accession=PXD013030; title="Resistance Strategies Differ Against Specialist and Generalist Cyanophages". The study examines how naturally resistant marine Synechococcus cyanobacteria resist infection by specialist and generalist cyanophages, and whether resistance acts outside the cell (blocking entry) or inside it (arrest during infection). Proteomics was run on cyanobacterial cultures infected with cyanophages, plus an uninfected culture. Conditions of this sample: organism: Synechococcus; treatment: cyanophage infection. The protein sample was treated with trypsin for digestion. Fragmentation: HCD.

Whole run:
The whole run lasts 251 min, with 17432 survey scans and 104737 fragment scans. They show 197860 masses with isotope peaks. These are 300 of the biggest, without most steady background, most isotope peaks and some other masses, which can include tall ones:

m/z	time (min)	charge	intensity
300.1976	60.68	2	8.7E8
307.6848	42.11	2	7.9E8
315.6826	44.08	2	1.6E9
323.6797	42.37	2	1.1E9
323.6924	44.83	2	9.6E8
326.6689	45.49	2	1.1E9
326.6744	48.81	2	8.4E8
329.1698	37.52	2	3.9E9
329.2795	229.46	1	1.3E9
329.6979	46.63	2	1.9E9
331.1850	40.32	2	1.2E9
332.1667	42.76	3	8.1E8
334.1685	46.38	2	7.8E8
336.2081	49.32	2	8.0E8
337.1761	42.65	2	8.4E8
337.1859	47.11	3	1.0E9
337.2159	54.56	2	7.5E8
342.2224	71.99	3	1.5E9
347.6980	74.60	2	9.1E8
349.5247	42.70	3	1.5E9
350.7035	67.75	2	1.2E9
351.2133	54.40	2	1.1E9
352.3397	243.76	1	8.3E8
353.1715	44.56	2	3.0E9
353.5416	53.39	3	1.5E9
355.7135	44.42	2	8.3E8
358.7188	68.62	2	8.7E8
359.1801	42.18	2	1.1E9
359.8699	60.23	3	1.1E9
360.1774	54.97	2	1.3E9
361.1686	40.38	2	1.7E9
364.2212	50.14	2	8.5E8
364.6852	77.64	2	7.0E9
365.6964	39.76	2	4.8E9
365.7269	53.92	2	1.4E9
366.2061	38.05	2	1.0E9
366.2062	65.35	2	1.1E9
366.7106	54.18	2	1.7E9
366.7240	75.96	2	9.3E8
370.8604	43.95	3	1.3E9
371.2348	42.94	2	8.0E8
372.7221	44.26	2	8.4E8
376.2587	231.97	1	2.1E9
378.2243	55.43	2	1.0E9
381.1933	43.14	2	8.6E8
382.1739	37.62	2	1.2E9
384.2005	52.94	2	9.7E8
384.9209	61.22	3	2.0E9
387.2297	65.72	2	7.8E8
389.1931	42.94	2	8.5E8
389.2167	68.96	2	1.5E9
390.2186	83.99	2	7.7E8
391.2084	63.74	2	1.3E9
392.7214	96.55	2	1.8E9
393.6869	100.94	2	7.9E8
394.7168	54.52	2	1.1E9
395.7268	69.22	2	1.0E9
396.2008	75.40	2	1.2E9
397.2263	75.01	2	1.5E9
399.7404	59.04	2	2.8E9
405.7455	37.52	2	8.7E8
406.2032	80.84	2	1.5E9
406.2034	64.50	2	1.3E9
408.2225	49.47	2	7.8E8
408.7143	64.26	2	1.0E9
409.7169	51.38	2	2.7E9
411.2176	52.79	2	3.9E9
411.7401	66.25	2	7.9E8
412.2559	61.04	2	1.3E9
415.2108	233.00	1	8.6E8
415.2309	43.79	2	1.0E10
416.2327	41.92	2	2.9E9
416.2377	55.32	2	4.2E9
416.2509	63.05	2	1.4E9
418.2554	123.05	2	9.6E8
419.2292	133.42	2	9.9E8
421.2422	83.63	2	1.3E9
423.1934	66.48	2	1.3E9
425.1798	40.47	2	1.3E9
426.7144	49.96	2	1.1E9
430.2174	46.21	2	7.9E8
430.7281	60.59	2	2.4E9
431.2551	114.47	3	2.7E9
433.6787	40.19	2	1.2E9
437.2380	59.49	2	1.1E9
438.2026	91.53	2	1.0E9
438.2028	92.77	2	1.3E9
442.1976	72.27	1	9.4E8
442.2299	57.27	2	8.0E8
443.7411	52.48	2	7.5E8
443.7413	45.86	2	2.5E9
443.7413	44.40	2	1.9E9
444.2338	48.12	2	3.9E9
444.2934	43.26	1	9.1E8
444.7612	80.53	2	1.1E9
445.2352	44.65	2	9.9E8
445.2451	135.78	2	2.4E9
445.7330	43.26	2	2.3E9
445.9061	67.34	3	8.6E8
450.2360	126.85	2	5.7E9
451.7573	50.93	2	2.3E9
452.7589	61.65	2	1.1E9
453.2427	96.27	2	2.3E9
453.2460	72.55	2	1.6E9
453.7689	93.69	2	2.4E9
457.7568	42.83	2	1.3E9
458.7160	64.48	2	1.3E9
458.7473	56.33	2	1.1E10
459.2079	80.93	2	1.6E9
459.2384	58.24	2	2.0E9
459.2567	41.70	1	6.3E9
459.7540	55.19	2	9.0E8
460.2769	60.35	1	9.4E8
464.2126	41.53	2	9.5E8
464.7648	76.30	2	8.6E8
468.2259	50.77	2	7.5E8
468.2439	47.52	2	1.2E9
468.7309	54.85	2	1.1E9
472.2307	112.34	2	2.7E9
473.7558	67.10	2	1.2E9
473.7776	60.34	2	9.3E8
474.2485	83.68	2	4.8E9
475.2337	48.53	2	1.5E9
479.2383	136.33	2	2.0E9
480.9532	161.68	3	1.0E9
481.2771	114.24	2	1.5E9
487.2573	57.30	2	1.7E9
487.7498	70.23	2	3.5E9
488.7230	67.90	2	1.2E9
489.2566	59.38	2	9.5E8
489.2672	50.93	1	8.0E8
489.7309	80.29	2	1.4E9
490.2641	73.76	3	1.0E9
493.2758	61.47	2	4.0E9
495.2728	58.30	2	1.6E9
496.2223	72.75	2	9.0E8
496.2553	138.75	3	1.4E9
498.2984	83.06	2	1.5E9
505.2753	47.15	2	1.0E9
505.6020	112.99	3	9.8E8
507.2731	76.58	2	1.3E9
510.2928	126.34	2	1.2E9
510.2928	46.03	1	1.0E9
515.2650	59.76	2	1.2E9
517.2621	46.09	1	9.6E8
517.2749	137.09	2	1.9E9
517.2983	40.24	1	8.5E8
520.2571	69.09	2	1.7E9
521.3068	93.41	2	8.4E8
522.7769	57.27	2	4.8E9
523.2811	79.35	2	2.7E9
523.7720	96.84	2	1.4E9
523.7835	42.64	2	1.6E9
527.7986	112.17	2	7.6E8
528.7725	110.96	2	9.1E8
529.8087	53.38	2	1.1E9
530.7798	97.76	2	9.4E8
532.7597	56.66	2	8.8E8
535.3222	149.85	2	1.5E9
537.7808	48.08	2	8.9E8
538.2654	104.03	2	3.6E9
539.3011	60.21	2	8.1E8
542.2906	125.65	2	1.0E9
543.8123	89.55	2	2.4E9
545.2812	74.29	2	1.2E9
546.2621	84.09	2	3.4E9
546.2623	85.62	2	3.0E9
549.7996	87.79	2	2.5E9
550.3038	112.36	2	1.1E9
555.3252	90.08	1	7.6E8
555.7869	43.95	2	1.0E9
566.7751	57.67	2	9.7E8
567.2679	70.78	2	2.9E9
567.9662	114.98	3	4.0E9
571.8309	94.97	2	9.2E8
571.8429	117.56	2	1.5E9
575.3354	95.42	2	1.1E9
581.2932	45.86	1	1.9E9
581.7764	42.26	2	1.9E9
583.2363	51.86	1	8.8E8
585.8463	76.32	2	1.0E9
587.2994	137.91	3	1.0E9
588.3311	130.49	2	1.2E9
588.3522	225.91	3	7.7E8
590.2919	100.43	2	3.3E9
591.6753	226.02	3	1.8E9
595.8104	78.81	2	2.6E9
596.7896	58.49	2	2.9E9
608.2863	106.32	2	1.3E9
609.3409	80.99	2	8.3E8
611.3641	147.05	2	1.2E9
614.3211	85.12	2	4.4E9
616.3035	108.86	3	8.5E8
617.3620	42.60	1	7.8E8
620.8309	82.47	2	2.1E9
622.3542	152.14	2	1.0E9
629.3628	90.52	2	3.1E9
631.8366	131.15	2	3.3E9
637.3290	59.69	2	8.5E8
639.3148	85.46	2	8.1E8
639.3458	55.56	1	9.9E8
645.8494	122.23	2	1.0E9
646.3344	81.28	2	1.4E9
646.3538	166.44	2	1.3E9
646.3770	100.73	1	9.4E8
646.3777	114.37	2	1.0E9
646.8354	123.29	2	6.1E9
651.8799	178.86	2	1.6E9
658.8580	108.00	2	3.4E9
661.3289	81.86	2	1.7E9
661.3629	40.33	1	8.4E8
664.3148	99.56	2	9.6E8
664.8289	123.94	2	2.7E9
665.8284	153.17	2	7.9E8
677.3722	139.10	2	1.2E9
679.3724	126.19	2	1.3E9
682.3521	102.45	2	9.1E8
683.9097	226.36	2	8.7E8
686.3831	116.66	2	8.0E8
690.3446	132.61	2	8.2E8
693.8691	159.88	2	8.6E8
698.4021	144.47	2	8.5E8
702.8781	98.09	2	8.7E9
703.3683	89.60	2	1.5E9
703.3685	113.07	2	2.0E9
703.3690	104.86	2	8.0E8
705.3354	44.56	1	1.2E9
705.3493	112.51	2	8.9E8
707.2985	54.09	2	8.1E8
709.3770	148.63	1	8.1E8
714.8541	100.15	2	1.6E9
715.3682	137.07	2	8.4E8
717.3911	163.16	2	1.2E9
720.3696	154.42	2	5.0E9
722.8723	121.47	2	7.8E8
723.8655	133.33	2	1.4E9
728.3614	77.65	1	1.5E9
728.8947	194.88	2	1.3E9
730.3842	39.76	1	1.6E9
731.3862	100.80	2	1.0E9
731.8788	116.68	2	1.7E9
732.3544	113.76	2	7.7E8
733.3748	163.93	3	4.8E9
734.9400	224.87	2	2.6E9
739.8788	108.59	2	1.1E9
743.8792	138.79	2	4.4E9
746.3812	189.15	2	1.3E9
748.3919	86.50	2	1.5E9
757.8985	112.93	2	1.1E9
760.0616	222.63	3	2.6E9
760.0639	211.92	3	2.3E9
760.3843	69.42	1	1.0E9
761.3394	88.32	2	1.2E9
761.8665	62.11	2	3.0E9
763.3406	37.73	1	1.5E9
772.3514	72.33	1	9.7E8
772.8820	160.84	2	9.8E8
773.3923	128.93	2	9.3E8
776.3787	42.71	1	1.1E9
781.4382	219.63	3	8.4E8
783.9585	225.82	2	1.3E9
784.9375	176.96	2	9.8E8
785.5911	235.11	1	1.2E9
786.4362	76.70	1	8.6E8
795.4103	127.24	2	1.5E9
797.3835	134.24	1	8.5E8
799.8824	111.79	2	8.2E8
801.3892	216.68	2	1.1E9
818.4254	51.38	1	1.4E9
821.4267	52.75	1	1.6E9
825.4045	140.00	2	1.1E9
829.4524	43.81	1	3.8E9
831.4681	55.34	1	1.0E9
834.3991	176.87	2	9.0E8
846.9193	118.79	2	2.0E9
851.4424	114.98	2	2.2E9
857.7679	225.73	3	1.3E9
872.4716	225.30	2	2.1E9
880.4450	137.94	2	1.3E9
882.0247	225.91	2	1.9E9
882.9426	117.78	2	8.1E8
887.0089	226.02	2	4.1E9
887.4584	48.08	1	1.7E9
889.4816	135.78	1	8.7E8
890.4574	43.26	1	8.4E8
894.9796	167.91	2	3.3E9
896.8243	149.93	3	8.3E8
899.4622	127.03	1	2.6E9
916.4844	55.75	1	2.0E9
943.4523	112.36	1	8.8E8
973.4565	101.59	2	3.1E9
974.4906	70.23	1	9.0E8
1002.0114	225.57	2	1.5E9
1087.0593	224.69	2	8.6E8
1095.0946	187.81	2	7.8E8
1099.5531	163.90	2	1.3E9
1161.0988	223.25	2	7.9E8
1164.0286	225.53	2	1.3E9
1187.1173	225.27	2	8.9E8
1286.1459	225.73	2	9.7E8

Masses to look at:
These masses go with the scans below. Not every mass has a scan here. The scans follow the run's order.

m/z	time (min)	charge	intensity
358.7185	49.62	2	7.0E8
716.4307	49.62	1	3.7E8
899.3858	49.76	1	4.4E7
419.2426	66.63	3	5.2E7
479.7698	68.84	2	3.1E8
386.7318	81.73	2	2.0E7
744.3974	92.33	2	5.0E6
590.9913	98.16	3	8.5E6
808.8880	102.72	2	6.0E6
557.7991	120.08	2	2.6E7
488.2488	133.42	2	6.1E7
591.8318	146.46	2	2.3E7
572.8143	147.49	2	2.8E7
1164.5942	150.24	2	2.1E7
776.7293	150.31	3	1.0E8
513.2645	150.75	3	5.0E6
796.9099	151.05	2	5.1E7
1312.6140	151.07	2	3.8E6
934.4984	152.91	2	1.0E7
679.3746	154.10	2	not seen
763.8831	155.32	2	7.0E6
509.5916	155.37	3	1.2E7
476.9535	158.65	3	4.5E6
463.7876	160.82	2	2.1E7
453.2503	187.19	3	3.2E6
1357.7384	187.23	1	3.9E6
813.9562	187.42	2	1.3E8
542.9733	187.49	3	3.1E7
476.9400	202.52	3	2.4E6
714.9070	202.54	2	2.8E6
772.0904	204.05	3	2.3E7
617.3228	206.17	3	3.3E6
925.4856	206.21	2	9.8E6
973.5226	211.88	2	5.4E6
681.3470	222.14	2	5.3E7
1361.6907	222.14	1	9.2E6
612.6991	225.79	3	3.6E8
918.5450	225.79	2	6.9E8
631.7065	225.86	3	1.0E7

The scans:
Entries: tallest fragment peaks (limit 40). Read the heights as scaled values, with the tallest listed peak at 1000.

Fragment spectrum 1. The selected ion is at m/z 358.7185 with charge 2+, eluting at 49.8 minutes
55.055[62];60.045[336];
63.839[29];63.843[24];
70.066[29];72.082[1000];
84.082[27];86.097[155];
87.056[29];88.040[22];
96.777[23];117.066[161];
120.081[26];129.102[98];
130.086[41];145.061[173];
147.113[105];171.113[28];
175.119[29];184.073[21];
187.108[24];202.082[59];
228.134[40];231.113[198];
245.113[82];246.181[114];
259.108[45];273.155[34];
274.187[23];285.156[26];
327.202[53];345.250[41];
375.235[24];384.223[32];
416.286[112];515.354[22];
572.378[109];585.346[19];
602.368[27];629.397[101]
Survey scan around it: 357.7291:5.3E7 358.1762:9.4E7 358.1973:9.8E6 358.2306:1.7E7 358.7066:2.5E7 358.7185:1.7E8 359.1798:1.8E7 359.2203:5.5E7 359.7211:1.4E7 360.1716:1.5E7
First choice: SGGVAVVK (99%)
Fragment matches: imm(V) = 72.082 | a1 = 60.045 | b2 = 145.061 | a2 = 117.066 | y2 = 246.181 | y4 = 416.286 | y6 = 572.378 | y1 = 147.113 | y7 = 629.397 | y1-H2O = 129.102 | b3 = 202.082 | internal-GVAV = 327.202 | y3 = 345.250 | y1-NH3 = 130.086 | internal-GVA = 228.134 | internal-VA = 171.113 | imm(K-NH3) = 84.082 | internal-GGVA = 285.156 | y5 = 515.354 | b3-H2O = 184.073

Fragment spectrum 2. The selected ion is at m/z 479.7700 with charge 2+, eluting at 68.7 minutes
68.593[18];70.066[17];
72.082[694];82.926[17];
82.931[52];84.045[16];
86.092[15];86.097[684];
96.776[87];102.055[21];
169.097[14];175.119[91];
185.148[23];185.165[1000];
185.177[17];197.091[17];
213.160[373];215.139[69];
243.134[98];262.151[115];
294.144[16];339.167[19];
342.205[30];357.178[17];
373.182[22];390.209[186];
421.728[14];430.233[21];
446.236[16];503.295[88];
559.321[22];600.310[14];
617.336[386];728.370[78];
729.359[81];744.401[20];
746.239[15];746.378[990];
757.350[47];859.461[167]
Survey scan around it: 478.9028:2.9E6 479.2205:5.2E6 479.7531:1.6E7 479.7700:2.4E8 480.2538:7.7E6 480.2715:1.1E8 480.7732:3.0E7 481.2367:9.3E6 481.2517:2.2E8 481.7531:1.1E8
First choice: VLENIQSR (50%) or VLENLQSR (50%)
The I/L forms fit the peaks equally well.
Fragment matches (top candidate): a2 = 185.165 | y6 = 746.378 | imm(V) = 72.082 | imm(L/I) = 86.097 | y5 = 617.336 | b2 = 213.160 | y3 = 390.209 | y7 = 859.461 | y2 = 262.151 | internal-LE = 243.134 | y1 = 175.119 | y4 = 503.295 | y6-NH3 = 729.359 | y6-H2O = 728.370 | internal-LE-CO = 215.139 | b3 = 342.205 | y3-NH3 = 373.182 | imm(E) = 102.055 | y7(2+) = 430.233 | internal-LEN-H2O = 339.167 | internal-LEN = 357.178 | imm(E-H2O) = 84.045 | y5-NH3 = 600.310 | y7-NH3(2+) = 421.728

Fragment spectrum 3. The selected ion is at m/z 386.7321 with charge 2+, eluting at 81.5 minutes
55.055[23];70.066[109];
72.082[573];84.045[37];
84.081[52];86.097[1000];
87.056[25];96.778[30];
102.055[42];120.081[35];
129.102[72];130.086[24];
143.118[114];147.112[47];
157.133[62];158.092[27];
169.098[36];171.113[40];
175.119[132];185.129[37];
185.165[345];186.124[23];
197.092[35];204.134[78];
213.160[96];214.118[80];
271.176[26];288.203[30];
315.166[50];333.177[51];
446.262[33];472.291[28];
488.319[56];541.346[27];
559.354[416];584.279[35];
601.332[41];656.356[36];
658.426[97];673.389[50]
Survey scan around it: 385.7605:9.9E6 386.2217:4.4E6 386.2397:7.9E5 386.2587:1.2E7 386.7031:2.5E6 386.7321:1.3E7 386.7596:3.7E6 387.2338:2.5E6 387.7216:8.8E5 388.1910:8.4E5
First choice: VNLIEGK (50%) or VNLLEGK (50%)
The I/L forms fit the peaks equally well.
Fragment matches (top candidate): imm(L/I) = 86.097 | imm(V) = 72.082 | b2 = 214.118 | y2 = 204.134 | y1-H2O = 129.102 | imm(K-NH3) = 84.081 | y3 = 333.177 | y6 = 673.389 | y3-H2O = 315.166 | y1 = 147.112 | imm(E) = 102.055 | imm(E-H2O) = 84.045 | y6-NH3 = 656.356 | b2-NH3 = 197.092 | y4 = 446.262 | imm(N) = 87.056 | y1-NH3 = 130.086 | a2 = 186.124

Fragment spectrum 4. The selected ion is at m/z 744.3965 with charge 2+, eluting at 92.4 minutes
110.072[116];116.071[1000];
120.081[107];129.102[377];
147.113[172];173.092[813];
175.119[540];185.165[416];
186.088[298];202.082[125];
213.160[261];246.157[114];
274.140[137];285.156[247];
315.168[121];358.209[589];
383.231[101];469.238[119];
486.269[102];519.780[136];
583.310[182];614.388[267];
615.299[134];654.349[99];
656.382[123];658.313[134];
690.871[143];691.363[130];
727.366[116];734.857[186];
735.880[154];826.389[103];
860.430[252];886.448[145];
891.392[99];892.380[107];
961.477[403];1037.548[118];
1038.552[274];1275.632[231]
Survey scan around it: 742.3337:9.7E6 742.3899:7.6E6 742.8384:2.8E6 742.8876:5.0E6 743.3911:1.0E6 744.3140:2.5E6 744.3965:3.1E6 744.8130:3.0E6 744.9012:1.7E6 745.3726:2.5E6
First choice: LVSNLTGM(ox)AVQPNK (99%)
Fragment matches: y3 = 358.209 | a2 = 185.165 | y9 = 961.477 | y1-H2O = 129.102 | b2 = 213.160 | y8 = 860.430 | y12 = 1275.632 | y1 = 147.113 | p-NH3(2+) = 735.880 | internal-SNL = 315.168 | y4-NH3 = 469.238 | y4 = 486.269

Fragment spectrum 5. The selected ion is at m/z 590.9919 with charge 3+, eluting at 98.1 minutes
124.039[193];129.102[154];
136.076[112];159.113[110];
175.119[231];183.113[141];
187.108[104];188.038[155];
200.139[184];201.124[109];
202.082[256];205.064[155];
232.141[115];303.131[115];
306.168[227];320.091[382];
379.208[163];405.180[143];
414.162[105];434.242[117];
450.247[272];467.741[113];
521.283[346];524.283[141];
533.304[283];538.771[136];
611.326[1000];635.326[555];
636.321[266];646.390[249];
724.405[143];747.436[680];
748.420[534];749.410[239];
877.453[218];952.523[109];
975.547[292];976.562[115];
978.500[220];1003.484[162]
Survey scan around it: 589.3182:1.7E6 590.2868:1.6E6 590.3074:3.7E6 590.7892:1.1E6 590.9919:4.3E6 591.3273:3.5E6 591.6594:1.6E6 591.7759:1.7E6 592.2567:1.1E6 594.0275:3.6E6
First choice: HKQEPNLSLLPAGNPR (85%)
Fragment matches: y6 = 611.326 | y1 = 175.119 | y6(2+) = 306.168 | y7 = 724.405 | b9(2+) = 524.283 | b8(2+) = 467.741
Probably mixed in: GM(ox)DITIVTSAR [z=2] - b2 = 205.064 | b3 = 320.091 | y4 = 434.242 | y5 = 533.304 | y6 = 646.390 | y7 = 747.436 | y9 = 975.547

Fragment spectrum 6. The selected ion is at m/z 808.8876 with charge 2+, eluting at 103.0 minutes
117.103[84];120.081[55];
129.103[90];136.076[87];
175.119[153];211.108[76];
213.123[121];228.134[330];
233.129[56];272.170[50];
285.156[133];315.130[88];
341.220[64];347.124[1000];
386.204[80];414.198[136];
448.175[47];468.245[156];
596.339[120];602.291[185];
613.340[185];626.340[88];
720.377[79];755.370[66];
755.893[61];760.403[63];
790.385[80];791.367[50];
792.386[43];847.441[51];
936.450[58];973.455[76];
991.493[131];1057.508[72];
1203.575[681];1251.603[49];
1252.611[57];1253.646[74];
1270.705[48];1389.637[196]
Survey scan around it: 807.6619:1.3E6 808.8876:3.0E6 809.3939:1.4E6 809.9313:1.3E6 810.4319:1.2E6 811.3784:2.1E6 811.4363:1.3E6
First choice: VQGEPDGSSFPNGGIR (99%)
Fragment matches: internal-DGSS = 347.124 | y12 = 1203.575 | b2 = 228.134 | y14 = 1389.637 | y6 = 613.340 | y12(2+) = 602.291 | y1 = 175.119 | b4 = 414.198 | b3 = 285.156 | y10 = 991.493 | internal-QGE = 315.130 | a4 = 386.204 | b2-NH3 = 211.108 | y7 = 760.403 | imm(F) = 120.081 | y8 = 847.441

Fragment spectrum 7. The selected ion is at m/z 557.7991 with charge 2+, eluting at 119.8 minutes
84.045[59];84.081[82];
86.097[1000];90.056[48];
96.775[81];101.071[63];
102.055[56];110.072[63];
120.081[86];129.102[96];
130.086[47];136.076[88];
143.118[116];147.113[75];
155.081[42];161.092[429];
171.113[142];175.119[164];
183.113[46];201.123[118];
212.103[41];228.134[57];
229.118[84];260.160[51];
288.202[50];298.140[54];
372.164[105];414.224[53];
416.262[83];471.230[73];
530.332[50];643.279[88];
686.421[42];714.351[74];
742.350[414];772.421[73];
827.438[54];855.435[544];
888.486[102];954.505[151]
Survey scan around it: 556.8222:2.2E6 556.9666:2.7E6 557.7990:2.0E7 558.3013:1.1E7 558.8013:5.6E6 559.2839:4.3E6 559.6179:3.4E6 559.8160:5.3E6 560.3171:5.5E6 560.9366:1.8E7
First choice: YAHVGDVIVAA (99%)
Fragment matches: imm(L/I) = 86.097 | b8 = 855.435 | y2 = 161.092 | b7 = 742.350 | b9 = 954.505 | internal-VA = 171.113 | internal-VA-CO = 143.118 | b3 = 372.164 | b6 = 643.279 | imm(Y) = 136.076 | a7 = 714.351 | b4 = 471.230 | imm(H) = 110.072 | a8 = 827.438 | y3 = 260.160 | y1 = 90.056

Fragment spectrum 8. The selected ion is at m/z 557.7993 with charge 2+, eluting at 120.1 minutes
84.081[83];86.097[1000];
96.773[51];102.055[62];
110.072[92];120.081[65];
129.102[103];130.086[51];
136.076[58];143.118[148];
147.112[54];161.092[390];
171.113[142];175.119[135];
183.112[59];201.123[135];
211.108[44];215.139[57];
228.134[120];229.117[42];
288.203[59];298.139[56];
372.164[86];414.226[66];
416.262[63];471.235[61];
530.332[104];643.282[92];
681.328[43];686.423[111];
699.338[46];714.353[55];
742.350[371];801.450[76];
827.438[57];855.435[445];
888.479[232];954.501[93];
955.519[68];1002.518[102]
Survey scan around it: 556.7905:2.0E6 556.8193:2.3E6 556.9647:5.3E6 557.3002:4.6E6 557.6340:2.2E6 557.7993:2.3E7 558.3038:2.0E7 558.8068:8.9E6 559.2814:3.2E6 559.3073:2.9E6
Same precursor as scan 7 and at about the same time. Recurring here: scan 7's b3, b4, b6, b7, b8, b9 and y2.
First choice: YAHVGDVIVAA (99%)
Fragment matches: imm(L/I) = 86.097 | b8 = 855.435 | y2 = 161.092 | b7 = 742.350 | internal-VA-CO = 143.118 | internal-VA = 171.113 | b9 = 954.501 | imm(H) = 110.072 | b6 = 643.282 | b3 = 372.164 | b9 M+1 = 955.519 | b4 = 471.235 | imm(Y) = 136.076 | a8 = 827.438 | a7 = 714.353

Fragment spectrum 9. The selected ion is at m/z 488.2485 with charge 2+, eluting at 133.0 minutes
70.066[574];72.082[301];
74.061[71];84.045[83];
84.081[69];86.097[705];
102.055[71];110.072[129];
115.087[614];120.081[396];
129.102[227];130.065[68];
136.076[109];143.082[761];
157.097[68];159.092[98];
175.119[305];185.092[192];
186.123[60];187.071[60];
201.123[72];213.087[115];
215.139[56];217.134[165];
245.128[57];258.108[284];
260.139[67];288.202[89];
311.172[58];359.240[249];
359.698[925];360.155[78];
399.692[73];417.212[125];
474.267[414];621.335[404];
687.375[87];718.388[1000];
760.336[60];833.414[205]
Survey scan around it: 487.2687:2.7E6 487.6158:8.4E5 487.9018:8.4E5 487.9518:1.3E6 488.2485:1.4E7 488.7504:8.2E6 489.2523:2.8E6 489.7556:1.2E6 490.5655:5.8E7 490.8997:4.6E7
First choice: unassigned

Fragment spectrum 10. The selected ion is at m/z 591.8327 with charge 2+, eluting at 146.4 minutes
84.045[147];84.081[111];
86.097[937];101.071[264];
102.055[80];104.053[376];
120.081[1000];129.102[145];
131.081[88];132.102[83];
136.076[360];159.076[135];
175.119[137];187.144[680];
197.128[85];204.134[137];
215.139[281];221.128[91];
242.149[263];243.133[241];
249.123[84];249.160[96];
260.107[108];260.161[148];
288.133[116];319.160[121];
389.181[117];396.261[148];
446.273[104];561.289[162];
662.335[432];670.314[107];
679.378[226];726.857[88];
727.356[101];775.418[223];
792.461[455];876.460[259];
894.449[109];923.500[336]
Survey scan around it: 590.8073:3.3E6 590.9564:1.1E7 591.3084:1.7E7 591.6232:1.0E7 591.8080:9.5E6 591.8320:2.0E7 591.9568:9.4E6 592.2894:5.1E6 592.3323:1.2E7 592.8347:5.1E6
First choice: KPVAPGELMQL (99%)
Fragment matches: imm(L/I) = 86.097 | b8 = 792.461 | imm(M) = 104.053 | b9 = 923.500 | imm(Q) = 101.071 | y2-H2O = 242.149 | y2-NH3 = 243.133 | b7 = 679.378 | b4 = 396.261 | y2 = 260.161 | imm(E-H2O) = 84.045 | imm(K-NH3) = 84.081 | y1 = 132.102 | imm(E) = 102.055

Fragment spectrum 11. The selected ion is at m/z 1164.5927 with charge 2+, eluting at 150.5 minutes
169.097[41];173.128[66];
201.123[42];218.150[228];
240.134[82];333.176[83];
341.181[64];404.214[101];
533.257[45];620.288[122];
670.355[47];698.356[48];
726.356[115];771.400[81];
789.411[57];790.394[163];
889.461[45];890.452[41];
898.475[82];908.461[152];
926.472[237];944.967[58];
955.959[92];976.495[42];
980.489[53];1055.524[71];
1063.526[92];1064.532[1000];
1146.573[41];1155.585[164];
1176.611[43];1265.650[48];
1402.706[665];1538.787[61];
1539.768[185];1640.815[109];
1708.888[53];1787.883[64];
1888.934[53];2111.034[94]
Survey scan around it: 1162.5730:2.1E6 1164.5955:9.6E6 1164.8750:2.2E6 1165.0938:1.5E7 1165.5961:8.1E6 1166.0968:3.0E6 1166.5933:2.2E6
First choice: SIPAATFTHPEISSVGLSEADAK (99%)
Fragment matches: y21(2+) = 1064.532 | y14 = 1402.706 | b9 = 926.472 | y2 = 218.150 | y15 = 1539.768 | p-H2O(2+) = 1155.585 | y8 = 790.394 | b9-H2O = 908.461 | y6 = 620.288 | y16 = 1640.815 | y4 = 404.214 | b21 = 2111.034 | y11 = 1063.526 | y3 = 333.176 | a9 = 898.475 | internal-PAA = 240.134 | b8-H2O = 771.400 | y21-H2O(2+) = 1055.524 | a2 = 173.128 | y17 = 1787.883 | internal-PAAT = 341.181 | b15 = 1538.787 | y18(2+) = 944.967 | b8 = 789.411 | y18 = 1888.934 | y19(2+) = 980.489 | b17 = 1708.888 | b12 = 1265.650 | b7-H2O = 670.355 | y9 = 889.461 | y5 = 533.257 | y12 = 1176.611 | b2 = 201.123 | y10 = 976.495 | internal-PA = 169.097 | y9 M+1 = 890.452

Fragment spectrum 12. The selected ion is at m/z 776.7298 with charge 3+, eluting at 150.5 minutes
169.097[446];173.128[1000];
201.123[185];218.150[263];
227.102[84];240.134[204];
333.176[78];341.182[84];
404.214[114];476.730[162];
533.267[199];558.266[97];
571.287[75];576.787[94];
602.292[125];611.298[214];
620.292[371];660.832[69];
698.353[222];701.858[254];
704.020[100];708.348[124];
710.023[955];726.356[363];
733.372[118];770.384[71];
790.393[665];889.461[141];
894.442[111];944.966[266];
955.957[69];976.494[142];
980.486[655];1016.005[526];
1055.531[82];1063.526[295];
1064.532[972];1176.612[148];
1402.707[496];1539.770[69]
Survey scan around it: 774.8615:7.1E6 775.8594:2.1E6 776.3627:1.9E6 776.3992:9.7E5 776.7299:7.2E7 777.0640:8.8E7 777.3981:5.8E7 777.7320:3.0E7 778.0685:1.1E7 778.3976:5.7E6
The same neutral mass as scan 11, at another charge and at about the same time. Recurring here: scan 11's y10, y11, y12, y14, y15, y18(2+), y19(2+) and y21(2+).
First choice: SIPAATFTHPEISSVGLSEADAK (99%)
Fragment matches: a2 = 173.128 | y21(2+) = 1064.532 | y21(3+) = 710.023 | y8 = 790.393 | y19(2+) = 980.486 | y20(2+) = 1016.005 | y14 = 1402.707 | internal-PA = 169.097 | y6 = 620.292 | y11 = 1063.526 | y18(2+) = 944.966 | y2 = 218.150 | y14(2+) = 701.858 | internal-PAA = 240.134 | b2 = 201.123 | y12 = 1176.612 | y10 = 976.494 | y9 = 889.461 | y7 = 733.372 | y4 = 404.214 | y17(2+) = 894.442 | b11(2+) = 576.787 | internal-PE = 227.102 | internal-PAAT = 341.182 | y21-H2O(2+) = 1055.531 | y3 = 333.176 | y15(2+) = 770.384 | y15 = 1539.770

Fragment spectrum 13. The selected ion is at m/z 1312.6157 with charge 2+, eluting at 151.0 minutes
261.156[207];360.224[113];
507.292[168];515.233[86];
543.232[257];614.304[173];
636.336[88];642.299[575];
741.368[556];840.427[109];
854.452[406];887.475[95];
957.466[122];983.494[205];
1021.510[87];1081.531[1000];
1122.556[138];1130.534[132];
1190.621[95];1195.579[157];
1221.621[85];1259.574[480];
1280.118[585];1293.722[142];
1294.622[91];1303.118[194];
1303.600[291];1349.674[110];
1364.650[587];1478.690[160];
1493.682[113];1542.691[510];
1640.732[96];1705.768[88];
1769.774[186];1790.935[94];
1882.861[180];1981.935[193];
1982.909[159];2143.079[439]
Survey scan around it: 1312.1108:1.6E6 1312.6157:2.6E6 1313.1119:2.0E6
First choice: GQYGHVVIEM(ox)EPGEPGSGFEFVNK picked at isotope +1 (99%)
Fragment matches: y10 = 1081.531 | y13 = 1364.650 | p-CH4SO(2+) = 1280.118 | b6 = 642.299 | b7 = 741.368 | b14 = 1542.691 | b11 = 1259.574 | b8 = 854.452 | p-NH3(2+) = 1303.600 | b5 = 543.232 | y2 = 261.156 | b9 = 983.494 | p-H2O(2+) = 1303.118 | y18 = 1981.935 | y16 = 1769.774 | y17 = 1882.861 | a6 = 614.304 | y4 = 507.292 | b14-CH4SO = 1478.690 | y18 M+1 = 1982.909 | b11-CH4SO = 1195.579 | b10 = 1130.534 | y3 = 360.224 | y14 = 1493.682 | y7 = 840.427 | y15 = 1640.732 | y16-CH4SO = 1705.768 | y5 = 636.336 | a5 = 515.233

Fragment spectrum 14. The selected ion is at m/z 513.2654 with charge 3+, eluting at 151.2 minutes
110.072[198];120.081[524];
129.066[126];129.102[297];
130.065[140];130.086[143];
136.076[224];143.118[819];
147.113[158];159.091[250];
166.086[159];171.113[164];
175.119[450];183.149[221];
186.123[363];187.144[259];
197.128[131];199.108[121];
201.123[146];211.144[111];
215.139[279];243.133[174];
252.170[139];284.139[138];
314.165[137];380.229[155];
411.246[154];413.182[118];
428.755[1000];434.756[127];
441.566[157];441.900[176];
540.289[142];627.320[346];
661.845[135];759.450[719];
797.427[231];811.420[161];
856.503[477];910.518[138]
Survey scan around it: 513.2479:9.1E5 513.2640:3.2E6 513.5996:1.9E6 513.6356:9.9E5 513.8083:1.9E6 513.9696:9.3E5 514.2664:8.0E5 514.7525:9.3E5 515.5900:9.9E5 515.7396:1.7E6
First choice: AGSPWELGVTEVHR (99%)
Fragment matches: y1 = 175.119 | imm(W) = 159.091 | y7 = 797.427 | imm(H) = 110.072 | y11(3+) M+1 = 441.900 | y11(3+) = 441.566 | y3 = 411.246 | y4 = 540.289 | y8 = 910.518 | y11(2+) = 661.845 | b2 = 129.066

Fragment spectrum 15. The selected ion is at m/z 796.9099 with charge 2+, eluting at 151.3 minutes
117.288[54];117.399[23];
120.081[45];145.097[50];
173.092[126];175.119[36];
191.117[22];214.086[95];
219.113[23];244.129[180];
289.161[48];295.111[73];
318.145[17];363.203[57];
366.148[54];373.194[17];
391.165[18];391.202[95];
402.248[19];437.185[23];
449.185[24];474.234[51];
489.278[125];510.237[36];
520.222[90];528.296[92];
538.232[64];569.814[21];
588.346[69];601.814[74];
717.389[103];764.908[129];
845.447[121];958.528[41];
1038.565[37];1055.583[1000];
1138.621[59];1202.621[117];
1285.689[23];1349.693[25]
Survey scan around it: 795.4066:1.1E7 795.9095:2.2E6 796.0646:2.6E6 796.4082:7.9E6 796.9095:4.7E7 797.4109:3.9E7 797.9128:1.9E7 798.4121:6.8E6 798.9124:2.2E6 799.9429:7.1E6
First choice: TAAFM(ox)PLQEVSINR (99%)
Fragment matches: y9 = 1055.583 | b3 = 244.129 | p-CH4SO(2+) = 764.908 | b2 = 173.092 | y4 = 489.278 | y7 = 845.447 | y10 = 1202.621 | y6 = 717.389 | b4 = 391.202 | y9(2+) = 528.296 | b5-H2O = 520.222 | y10(2+) = 601.814 | internal-FM(ox) = 295.111 | y5 = 588.346 | b5 = 538.232 | y10-CH4SO = 1138.621 | a4 = 363.203 | internal-AFM(ox) = 366.148 | b5-CH4SO = 474.234 | a2 = 145.097 | y2 = 289.161 | imm(F) = 120.081 | y8 = 958.528 | y9-NH3 = 1038.565 | y1 = 175.119 | a5 = 510.237 | y11 = 1349.693 | internal-AF = 219.113 | y11-CH4SO = 1285.689 | internal-AAFM(ox) = 437.185 | internal-AF-CO = 191.117 | y10-CH4SO(2+) = 569.814 | y3 = 402.248

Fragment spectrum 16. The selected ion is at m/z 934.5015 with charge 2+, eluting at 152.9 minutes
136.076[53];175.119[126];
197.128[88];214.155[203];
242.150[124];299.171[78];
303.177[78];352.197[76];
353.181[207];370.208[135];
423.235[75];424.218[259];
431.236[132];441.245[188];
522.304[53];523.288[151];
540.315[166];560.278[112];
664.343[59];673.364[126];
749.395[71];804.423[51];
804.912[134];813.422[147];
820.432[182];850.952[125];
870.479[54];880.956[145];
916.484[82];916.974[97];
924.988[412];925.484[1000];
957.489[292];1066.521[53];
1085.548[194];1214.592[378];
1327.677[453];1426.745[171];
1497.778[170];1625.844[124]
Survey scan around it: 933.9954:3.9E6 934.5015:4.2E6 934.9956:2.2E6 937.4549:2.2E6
First choice: QLQAVIEQHFLEQGAR picked at isotope +1 (99%)
Fragment matches: p-NH3(2+) = 925.484 | y11 = 1327.677 | p-H2O(2+) = 924.988 | y10 = 1214.592 | y8 = 957.489 | b4-NH3 = 424.218 | b3-NH3 = 353.181 | a2 = 214.155 | y9 = 1085.548 | b4 = 441.245 | y7 = 820.432 | y12 = 1426.745 | y13 = 1497.778 | b5 = 540.315 | b5-NH3 = 523.288 | y14(2+) = 813.422 | b3 = 370.208 | y14-NH3(2+) = 804.912 | y4 = 431.236 | y1 = 175.119 | y6 = 673.364 | y14 = 1625.844 | b2 = 242.150 | y5 = 560.278 | internal-QAV = 299.171 | y3 = 303.177 | b3-H2O = 352.197 | b4-H2O = 423.235 | y13(2+) = 749.395 | y11(2+) = 664.343 | b5-H2O = 522.304 | y14-H2O(2+) = 804.423

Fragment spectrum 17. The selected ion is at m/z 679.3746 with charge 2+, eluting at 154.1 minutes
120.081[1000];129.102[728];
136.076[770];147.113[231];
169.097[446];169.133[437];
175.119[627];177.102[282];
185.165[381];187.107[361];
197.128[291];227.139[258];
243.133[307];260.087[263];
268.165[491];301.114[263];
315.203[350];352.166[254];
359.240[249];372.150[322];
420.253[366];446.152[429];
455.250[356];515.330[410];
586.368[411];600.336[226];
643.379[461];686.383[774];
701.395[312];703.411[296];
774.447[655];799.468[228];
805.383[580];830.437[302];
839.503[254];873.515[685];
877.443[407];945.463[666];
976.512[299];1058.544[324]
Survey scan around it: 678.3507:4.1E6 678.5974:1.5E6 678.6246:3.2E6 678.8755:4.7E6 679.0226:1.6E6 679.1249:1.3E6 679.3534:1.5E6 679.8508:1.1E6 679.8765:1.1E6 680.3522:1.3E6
First choice: ADNALVAAAVLSSR (90%)
Fragment matches: y7-NH3 = 686.383 | y9 = 873.515 | y8 = 774.447 | y1 = 175.119 | b4 = 372.150 | y7 = 703.411 | b3 = 301.114

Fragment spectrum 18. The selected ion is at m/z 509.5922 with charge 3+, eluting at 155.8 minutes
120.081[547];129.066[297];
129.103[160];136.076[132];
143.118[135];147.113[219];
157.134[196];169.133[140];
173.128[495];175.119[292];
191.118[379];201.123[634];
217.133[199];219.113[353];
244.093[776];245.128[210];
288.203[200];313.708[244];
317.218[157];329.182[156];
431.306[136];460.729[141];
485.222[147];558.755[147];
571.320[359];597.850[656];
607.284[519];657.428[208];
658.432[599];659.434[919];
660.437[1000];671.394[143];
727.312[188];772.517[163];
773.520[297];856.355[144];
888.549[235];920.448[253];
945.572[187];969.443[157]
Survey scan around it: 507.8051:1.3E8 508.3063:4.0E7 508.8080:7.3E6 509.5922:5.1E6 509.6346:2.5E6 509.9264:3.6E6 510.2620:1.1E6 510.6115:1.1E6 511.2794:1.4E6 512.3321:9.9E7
First choice: SLIPFLEHDDANR (99%)
Fragment matches: b2 = 201.123 | imm(F) = 120.081 | y10(2+) = 607.284 | a2 = 173.128 | y1 = 175.119 | y6 = 727.312 | y8 = 969.443 | y8(2+) = 485.222 | y9(2+) = 558.755 | y7 = 856.355

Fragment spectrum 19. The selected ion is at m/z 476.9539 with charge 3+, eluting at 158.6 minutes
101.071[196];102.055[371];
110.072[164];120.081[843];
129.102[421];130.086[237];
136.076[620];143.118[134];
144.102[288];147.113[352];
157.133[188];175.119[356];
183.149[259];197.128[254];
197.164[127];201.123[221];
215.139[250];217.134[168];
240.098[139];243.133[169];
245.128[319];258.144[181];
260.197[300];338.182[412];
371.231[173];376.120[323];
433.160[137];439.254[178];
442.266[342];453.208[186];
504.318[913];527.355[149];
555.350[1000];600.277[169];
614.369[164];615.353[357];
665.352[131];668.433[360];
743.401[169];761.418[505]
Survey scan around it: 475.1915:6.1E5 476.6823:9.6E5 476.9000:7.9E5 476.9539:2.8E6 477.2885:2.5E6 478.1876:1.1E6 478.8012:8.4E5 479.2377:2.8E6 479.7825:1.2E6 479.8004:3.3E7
First choice: KELALLEQPFIK (99%)
Fragment matches: b5 = 555.350 | y4 = 504.318 | imm(F) = 120.081 | y6 = 761.418 | y1-H2O = 129.102 | imm(E) = 102.055 | b6 = 668.433 | y5-NH3 = 615.353 | y1 = 147.113 | b4 = 442.266 | internal-PF = 245.128 | y2 = 260.197 | internal-EL-CO = 215.139 | y1-NH3 = 130.086 | imm(Q) = 101.071 | b2 = 258.144 | b3 = 371.231 | internal-EL = 243.133 | y6-H2O = 743.401 | internal-PF-CO = 217.134 | a5 = 527.355

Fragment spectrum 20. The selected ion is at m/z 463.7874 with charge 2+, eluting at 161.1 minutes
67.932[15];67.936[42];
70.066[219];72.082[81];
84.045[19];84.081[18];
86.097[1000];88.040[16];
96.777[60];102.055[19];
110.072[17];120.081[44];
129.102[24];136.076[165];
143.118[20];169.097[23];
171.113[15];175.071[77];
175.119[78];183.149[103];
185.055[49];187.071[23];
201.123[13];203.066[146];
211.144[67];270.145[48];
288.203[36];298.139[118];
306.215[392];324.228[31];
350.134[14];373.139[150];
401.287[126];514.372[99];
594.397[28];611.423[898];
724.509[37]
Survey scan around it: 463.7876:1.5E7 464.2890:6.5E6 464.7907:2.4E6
First choice: SDLPLLLR (45%) or SDLLPLLR (25%)
The peaks leave doubt about the order of one residue pair.
Fragment matches (top candidate): imm(L/I) = 86.097 | y5 = 611.423 | y5(2+) = 306.215 | imm(P) = 70.066 | b2 = 203.066 | y3 = 401.287 | b3-H2O = 298.139 | internal-LP-CO = 183.149 | y4 = 514.372 | y1 = 175.119 | a2 = 175.071 | internal-LP = 211.144 | b2-H2O = 185.055 | y6 = 724.509 | y2 = 288.203 | internal-LPL = 324.228 | y5-NH3 = 594.397 | imm(D) = 88.040

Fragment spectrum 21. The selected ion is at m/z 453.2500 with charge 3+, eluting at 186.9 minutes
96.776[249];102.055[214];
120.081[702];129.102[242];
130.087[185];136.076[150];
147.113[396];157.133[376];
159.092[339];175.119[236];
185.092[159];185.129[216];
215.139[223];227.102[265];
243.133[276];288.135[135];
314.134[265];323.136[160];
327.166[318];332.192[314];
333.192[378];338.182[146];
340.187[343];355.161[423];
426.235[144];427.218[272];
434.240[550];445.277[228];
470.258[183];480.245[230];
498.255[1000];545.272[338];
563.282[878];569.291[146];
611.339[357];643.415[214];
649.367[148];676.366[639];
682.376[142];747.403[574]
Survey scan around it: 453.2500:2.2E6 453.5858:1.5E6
First choice: SPELAIALETWK (99%)
Fragment matches: b5 = 498.255 | y4 = 563.282 | y5 = 676.366 | y6 = 747.403 | y3 = 434.240 | y1 = 147.113 | y2 = 333.192 | internal-LA-CO = 157.133 | b6 = 611.339 | internal-PEL = 340.187 | imm(W) = 159.092 | y4-H2O = 545.272 | internal-EL = 243.133 | b4 = 427.218 | b3 = 314.134 | internal-PE = 227.102 | y1-H2O = 129.102 | b5-H2O = 480.245 | internal-EL-CO = 215.139 | internal-LA = 185.129 | imm(E) = 102.055 | y1-NH3 = 130.087 | a5 = 470.258 | b2 = 185.092 | b7 = 682.376 | internal-TW = 288.135

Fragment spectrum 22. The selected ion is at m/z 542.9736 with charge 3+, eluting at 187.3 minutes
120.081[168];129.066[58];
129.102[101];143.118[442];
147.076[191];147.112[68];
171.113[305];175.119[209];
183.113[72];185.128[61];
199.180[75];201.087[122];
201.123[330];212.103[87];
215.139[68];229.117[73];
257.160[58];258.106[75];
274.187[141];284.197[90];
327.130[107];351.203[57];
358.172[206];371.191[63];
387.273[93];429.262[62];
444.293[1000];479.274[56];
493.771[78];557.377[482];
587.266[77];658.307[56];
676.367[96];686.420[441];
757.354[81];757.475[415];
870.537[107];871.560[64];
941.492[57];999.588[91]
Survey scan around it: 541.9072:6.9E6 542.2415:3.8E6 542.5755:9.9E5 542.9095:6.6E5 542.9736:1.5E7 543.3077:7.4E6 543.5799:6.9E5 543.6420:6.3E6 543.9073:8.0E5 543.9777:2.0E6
First choice: AVLSEQELAELGIVR (99%)
Fragment matches: y4 = 444.293 | y5 = 557.377 | a2 = 143.118 | y6 = 686.420 | internal-LS = 201.123 | b2 = 171.113 | y1 = 175.119 | y2 = 274.187 | internal-AE = 201.087 | y8 = 870.537 | y3 = 387.273 | y9 = 999.588 | b3 = 284.197 | internal-EQ = 258.106 | internal-LS-H2O = 183.113 | internal-QEL = 371.191 | internal-LA = 185.128 | y2-NH3 = 257.160 | b9 = 941.492

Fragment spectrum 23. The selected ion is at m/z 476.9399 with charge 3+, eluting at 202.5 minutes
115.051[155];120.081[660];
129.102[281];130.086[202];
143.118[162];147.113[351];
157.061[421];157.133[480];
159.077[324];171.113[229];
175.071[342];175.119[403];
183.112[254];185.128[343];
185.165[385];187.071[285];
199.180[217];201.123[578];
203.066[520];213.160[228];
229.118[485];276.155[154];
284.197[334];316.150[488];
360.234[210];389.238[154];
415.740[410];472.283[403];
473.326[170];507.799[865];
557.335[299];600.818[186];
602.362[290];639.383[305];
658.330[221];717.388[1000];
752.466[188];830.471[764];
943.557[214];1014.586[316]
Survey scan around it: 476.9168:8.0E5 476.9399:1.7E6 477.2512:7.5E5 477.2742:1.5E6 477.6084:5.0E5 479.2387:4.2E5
First choice: SDLVALIDELGKR (99%)
Fragment matches: y6 = 717.388 | y9(2+) = 507.799 | y7 = 830.471 | internal-DL-CO = 201.123 | b2 = 203.066 | b3 = 316.150 | internal-DL = 229.118 | internal-AL-CO = 157.133 | y7(2+) = 415.740 | y1 = 175.119 | y8(2+) = 472.283 | internal-LV-CO = 185.165 | internal-AL = 185.128 | a2 = 175.071 | internal-LVA = 284.197 | y9 = 1014.586 | y10(2+) = 557.335 | y5 = 602.362 | internal-VA = 171.113 | internal-LV = 213.160 | y8 = 943.557 | y3 = 360.234 | internal-VA-CO = 143.118

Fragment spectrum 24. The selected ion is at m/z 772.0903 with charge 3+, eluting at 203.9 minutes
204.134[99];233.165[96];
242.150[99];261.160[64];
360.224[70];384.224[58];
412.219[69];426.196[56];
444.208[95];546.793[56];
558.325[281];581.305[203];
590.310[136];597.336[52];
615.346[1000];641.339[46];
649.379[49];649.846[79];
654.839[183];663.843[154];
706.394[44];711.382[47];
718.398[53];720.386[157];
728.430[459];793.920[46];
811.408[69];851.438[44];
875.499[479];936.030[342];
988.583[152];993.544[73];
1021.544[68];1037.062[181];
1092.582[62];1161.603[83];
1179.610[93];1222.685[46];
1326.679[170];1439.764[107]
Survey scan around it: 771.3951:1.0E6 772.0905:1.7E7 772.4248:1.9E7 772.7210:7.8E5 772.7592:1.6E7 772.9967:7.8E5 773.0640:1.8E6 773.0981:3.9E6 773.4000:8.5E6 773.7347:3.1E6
First choice: AGLSDPNRPIASFLFLGPTGVGK (75%) or AGLSDPNRPIASFIFLGPTGVGK (25%)
The I/L forms fit the peaks equally well.
Fragment matches (top candidate): y7 = 615.346 | y9 = 875.499 | y8 = 728.430 | y18(2+) = 936.030 | y6 = 558.325 | b12-H2O(2+) = 581.305 | b13-H2O(2+) = 654.839 | y20(2+) = 1037.062 | b13 = 1326.679 | b14(2+) = 720.386 | b13(2+) = 663.843 | y10 = 988.583 | b12(2+) = 590.310 | b14 = 1439.764 | b3 = 242.150 | y2 = 204.134 | internal-FL-CO = 233.165 | b5 = 444.208 | b12 = 1179.610 | b12-H2O = 1161.603 | y19(2+) = 993.544 | y4 = 360.224 | b8 = 811.408 | internal-PTGVG = 412.219 | b10 = 1021.544 | internal-FL = 261.160 | b11 = 1092.582 | b5-H2O = 426.196 | b11(2+) = 546.793 | y7-H2O = 597.336 | internal-PNRPIA = 649.379 | y12 = 1222.685 | b15(2+) = 793.920

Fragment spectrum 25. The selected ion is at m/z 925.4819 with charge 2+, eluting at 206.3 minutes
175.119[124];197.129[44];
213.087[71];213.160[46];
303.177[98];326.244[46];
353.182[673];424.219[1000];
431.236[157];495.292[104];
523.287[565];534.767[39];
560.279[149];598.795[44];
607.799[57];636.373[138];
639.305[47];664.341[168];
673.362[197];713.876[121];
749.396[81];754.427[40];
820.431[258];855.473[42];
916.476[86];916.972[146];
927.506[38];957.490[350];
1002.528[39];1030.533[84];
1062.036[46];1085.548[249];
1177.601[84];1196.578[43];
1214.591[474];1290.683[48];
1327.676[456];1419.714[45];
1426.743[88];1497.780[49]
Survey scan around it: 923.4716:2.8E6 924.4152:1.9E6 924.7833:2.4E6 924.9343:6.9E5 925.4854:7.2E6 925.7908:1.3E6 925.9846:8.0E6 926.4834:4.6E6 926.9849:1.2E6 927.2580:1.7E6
First choice: (pyro)-QLQAVIEQHFLEQGAR (99%)
Fragment matches: b4 = 424.219 | b3 = 353.182 | b5 = 523.287 | y10 = 1214.591 | y11 = 1327.676 | y8 = 957.490 | y7 = 820.431 | y9 = 1085.548 | y6 = 673.362 | y11(2+) = 664.341 | y4 = 431.236 | y5 = 560.279 | p-NH3(2+) = 916.972 | b6 = 636.373 | y1 = 175.119 | y12(2+) = 713.876 | a5 = 495.292 | y3 = 303.177 | y12 = 1426.743 | p-H2O(2+) = 916.476 | b10 = 1177.601 | b9 = 1030.533 | y13(2+) = 749.396 | y10(2+) = 607.799 | y13 = 1497.780 | b11 = 1290.683 | internal-VI = 213.160 | b12 = 1419.714 | a2 = 197.129 | y10-H2O(2+) = 598.795 | y10-H2O = 1196.578 | y9-NH3(2+) = 534.767 | a9 = 1002.528

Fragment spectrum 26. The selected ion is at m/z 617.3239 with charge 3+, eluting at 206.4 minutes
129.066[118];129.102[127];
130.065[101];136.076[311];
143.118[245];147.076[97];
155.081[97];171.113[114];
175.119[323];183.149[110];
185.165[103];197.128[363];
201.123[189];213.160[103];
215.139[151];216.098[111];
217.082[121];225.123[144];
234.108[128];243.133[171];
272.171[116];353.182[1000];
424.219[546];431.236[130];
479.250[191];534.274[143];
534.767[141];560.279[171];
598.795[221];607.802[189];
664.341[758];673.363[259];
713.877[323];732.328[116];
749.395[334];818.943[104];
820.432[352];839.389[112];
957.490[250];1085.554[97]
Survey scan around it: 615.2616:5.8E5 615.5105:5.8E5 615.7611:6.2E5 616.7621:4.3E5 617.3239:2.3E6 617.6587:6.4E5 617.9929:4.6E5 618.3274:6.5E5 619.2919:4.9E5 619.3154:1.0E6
Same neutral mass as scan 25, in a different charge state and at about the same time. The peaks in common include that scan's y6, y7, y8, y9, y10(2+), y11(2+), y12(2+) and y13(2+).
First choice: (pyro)-QLQAVIEQHFLEQGAR (99%)
Fragment matches: b3 = 353.182 | y11(2+) = 664.341 | b4 = 424.219 | a2 = 197.128 | y7 = 820.432 | y13(2+) = 749.395 | y1 = 175.119 | y12(2+) = 713.877 | y6 = 673.363 | y8 = 957.490 | internal-AV-CO = 143.118 | y10-H2O(2+) = 598.795 | y8(2+) = 479.250 | y10(2+) = 607.802 | internal-IE = 243.133 | y5 = 560.279 | internal-IE-CO = 215.139 | b2 = 225.123 | y9-H2O(2+) = 534.274 | y9-NH3(2+) = 534.767 | y4 = 431.236 | internal-GA = 129.066 | internal-AV = 171.113 | internal-VI = 213.160 | internal-VI-CO = 185.165 | y9 = 1085.554

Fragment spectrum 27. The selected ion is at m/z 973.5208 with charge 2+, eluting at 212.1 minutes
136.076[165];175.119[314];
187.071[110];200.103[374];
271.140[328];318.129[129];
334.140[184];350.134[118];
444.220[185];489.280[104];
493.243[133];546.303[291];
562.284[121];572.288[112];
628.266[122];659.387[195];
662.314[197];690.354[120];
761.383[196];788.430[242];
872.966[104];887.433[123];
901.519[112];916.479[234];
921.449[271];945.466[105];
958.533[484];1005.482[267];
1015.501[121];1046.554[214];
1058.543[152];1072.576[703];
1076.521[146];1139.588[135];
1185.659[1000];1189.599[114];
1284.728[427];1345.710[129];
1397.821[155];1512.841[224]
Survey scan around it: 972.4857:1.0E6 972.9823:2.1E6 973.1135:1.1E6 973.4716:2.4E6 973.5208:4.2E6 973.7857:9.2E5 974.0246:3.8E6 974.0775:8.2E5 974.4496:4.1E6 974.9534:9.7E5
First choice: AQAYDLVLNGLELGGGSLR (65%) or AQAYDIVLNGLEIGGGSLR (35%)
The I/L forms fit the peaks equally well.
Fragment matches (top candidate): y12 = 1185.659 | y11 = 1072.576 | y10 = 958.533 | y13 = 1284.728 | b2 = 200.103 | b3 = 271.140 | y1 = 175.119 | y6 = 546.303 | y8 = 788.430 | y15 = 1512.841 | b6 = 662.314 | b7 = 761.383 | y7 = 659.387 | imm(Y) = 136.076 | y14 = 1397.821 | internal-AYD = 350.134 | y9 = 901.519 | y5 = 489.280

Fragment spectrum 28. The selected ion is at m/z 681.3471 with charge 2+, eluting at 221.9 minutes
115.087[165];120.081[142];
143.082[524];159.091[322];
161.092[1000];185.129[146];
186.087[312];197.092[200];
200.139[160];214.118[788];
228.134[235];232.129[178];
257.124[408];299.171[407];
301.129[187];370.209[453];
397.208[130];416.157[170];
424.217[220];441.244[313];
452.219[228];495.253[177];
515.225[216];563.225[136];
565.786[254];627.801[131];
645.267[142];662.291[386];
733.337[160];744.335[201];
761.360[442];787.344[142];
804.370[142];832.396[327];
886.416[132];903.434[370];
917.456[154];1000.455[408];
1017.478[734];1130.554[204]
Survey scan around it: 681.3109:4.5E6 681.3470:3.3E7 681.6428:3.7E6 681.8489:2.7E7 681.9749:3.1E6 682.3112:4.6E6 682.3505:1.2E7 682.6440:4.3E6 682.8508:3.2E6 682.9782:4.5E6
First choice: VNWDFVAANLAAA (99%)
Fragment matches: y2 = 161.092 | b2 = 214.118 | b9 = 1017.478 | y2-H2O = 143.082 | internal-AANL = 370.209 | b6 = 761.360 | internal-AAN = 257.124 | b9-NH3 = 1000.455 | internal-ANL = 299.171 | b5 = 662.291 | b8 = 903.434 | b7 = 832.396 | imm(W) = 159.091 | internal-AN = 186.087 | internal-NL = 228.134 | b4 = 515.225 | b10 = 1130.554 | b6-NH3 = 744.335 | b2-NH3 = 197.092 | internal-NW = 301.129 | y3 = 232.129 | internal-NWD = 416.157 | internal-NL-CO = 200.139 | internal-LA = 185.129 | b5-NH3 = 645.267 | imm(F) = 120.081 | internal-NWDF = 563.225 | b8-NH3 = 886.416

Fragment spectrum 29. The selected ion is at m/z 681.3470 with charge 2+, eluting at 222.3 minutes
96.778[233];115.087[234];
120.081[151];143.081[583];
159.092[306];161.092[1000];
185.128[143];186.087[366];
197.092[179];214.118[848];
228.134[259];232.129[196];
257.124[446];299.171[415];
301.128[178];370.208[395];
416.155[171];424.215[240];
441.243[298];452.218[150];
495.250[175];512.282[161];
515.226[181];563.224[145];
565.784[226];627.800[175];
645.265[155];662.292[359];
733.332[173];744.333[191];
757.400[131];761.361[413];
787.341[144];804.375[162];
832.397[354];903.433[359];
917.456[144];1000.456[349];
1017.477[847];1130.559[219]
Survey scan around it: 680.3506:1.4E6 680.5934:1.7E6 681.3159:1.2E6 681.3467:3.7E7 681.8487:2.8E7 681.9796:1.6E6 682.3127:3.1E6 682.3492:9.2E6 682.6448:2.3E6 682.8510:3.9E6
Same precursor as scan 28 and at about the same time. Shared peaks include that scan's b5, b6, b7, b8, b9, b10, y2 and y3.
First choice: VNWDFVAANLAAA (99%)
Fragment matches: y2 = 161.092 | b2 = 214.118 | b9 = 1017.477 | y2-H2O = 143.081 | internal-AAN = 257.124 | internal-ANL = 299.171 | b6 = 761.361 | internal-AANL = 370.208 | internal-AN = 186.087 | b5 = 662.292 | b8 = 903.433 | b7 = 832.397 | b9-NH3 = 1000.456 | imm(W) = 159.092 | internal-NL = 228.134 | b10 = 1130.559 | y3 = 232.129 | b6-NH3 = 744.333 | b4 = 515.226 | b2-NH3 = 197.092 | internal-NW = 301.128 | internal-NWD = 416.155 | b5-NH3 = 645.265 | imm(F) = 120.081 | internal-NWDF = 563.224 | internal-LA = 185.128

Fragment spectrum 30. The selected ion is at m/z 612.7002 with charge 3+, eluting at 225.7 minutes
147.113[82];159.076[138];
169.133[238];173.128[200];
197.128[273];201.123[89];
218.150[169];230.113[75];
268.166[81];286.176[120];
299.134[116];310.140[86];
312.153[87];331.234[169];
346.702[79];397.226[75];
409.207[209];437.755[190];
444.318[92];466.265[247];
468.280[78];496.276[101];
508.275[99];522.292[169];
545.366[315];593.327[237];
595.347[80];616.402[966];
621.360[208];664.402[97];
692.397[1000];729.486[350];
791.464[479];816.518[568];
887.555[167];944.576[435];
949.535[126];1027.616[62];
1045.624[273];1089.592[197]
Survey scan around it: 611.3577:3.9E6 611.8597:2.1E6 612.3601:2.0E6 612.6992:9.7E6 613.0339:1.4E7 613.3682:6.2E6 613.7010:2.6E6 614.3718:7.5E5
First choice: VPPDVLAVTGASLATLLAK (99%)
Fragment matches: b7 = 692.397 | y6 = 616.402 | y8 = 816.518 | b8 = 791.464 | y10 = 944.576 | y7 = 729.486 | y5 = 545.366 | b2 = 197.128 | y11 = 1045.624 | a2 = 169.133 | internal-PPDVLA = 593.327 | b4 = 409.207 | b6 = 621.360 | b12-H2O = 1089.592 | y2 = 218.150 | y3 = 331.234 | internal-PPDVL = 522.292 | y9 = 887.555 | internal-TG = 159.076 | b10 = 949.535 | internal-LAT = 286.176 | internal-PDVLA = 496.276 | b5 = 508.275 | a7 = 664.402 | y4 = 444.318 | y2-NH3 = 201.123 | internal-PDV = 312.153 | internal-PPD = 310.140 | y1 = 147.113 | internal-LAT-H2O = 268.166 | internal-PDVLAV = 595.347 | internal-TGA = 230.113 | y11-H2O = 1027.616

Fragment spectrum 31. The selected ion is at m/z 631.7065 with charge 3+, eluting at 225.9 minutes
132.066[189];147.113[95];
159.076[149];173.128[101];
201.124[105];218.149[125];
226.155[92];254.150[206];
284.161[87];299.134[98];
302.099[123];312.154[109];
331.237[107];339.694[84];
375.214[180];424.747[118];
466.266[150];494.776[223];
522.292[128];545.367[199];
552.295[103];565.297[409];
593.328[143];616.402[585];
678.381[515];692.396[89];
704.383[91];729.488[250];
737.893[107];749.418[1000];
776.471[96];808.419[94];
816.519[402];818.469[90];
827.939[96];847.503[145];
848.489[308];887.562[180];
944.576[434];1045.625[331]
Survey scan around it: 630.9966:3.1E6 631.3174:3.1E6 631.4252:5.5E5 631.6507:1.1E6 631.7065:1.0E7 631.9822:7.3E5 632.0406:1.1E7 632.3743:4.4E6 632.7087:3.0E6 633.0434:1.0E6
Compared with scan 30, this peptide measures about 57.02 Da heavier. Recurring here: scan 30's y3, y5, y6, y7, y8, y9, y10 and y11. Shifted by that mass: that scan's b2 to 254.150, b5 to 565.297, b6 to 678.381, b7 to 749.418, b8 to 848.489.
First choice: (cam)-VPPDVLAVTGASLATLLAK (70%)
Fragment matches: b7 = 749.418 | y6 = 616.402 | b6 = 678.381 | y10 = 944.576 | b5 = 565.297 | y8 = 816.519 | y11 = 1045.625 | b8 = 848.489 | y7 = 729.488 | b2 = 254.150 | y5 = 545.367 | y9 = 887.562 | internal-TG = 159.076 | internal-PPDVLA = 593.328 | internal-PPDVL = 522.292 | y2 = 218.149 | internal-PDV = 312.154 | y3 = 331.237 | y2-NH3 = 201.124 | y1 = 147.113 | a2 = 226.155

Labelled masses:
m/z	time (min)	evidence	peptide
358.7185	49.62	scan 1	SGGVAVVK
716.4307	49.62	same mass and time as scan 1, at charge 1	SGGVAVVK
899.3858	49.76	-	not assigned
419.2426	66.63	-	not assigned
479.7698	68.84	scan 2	VLENIQSR (I or L uncertain)
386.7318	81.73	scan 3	VNLIEGK (I or L uncertain)
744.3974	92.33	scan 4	LVSNLTGM(ox)AVQPNK
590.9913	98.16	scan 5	HKQEPNLSLLPAGNPR
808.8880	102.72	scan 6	VQGEPDGSSFPNGGIR
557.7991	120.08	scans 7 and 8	YAHVGDVIVAA
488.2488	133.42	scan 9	not assigned
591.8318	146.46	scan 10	KPVAPGELMQL
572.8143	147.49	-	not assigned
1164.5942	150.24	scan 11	SIPAATFTHPEISSVGLSEADAK
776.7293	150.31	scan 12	SIPAATFTHPEISSVGLSEADAK
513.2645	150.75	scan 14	AGSPWELGVTEVHR
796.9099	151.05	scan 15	TAAFM(ox)PLQEVSINR
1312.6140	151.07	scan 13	GQYGHVVIEM(ox)EPGEPGSGFEFVNK picked at isotope +1
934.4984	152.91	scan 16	QLQAVIEQHFLEQGAR picked at isotope +1
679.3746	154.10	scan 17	ADNALVAAAVLSSR
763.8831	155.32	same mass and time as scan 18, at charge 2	SLIPFLEHDDANR
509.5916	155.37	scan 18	SLIPFLEHDDANR
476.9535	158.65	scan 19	KELALLEQPFIK
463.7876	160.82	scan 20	SDLPLLLR (only a guess)
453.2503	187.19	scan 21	SPELAIALETWK
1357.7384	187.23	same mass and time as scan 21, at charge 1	SPELAIALETWK
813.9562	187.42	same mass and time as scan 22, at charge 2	AVLSEQELAELGIVR
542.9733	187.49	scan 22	AVLSEQELAELGIVR
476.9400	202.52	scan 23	SDLVALIDELGKR
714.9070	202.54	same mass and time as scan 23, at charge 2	SDLVALIDELGKR
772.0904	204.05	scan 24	AGLSDPNRPIASFLFLGPTGVGK (I or L uncertain)
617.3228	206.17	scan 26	(pyro)-QLQAVIEQHFLEQGAR
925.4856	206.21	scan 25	(pyro)-QLQAVIEQHFLEQGAR
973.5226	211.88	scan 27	AQAYDLVLNGLELGGGSLR (I or L uncertain)
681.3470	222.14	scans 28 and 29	VNWDFVAANLAAA
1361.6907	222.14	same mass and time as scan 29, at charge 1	VNWDFVAANLAAA
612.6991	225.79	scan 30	VPPDVLAVTGASLATLLAK
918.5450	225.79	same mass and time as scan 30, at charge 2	VPPDVLAVTGASLATLLAK
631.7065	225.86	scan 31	(cam)-VPPDVLAVTGASLATLLAK (uncertain)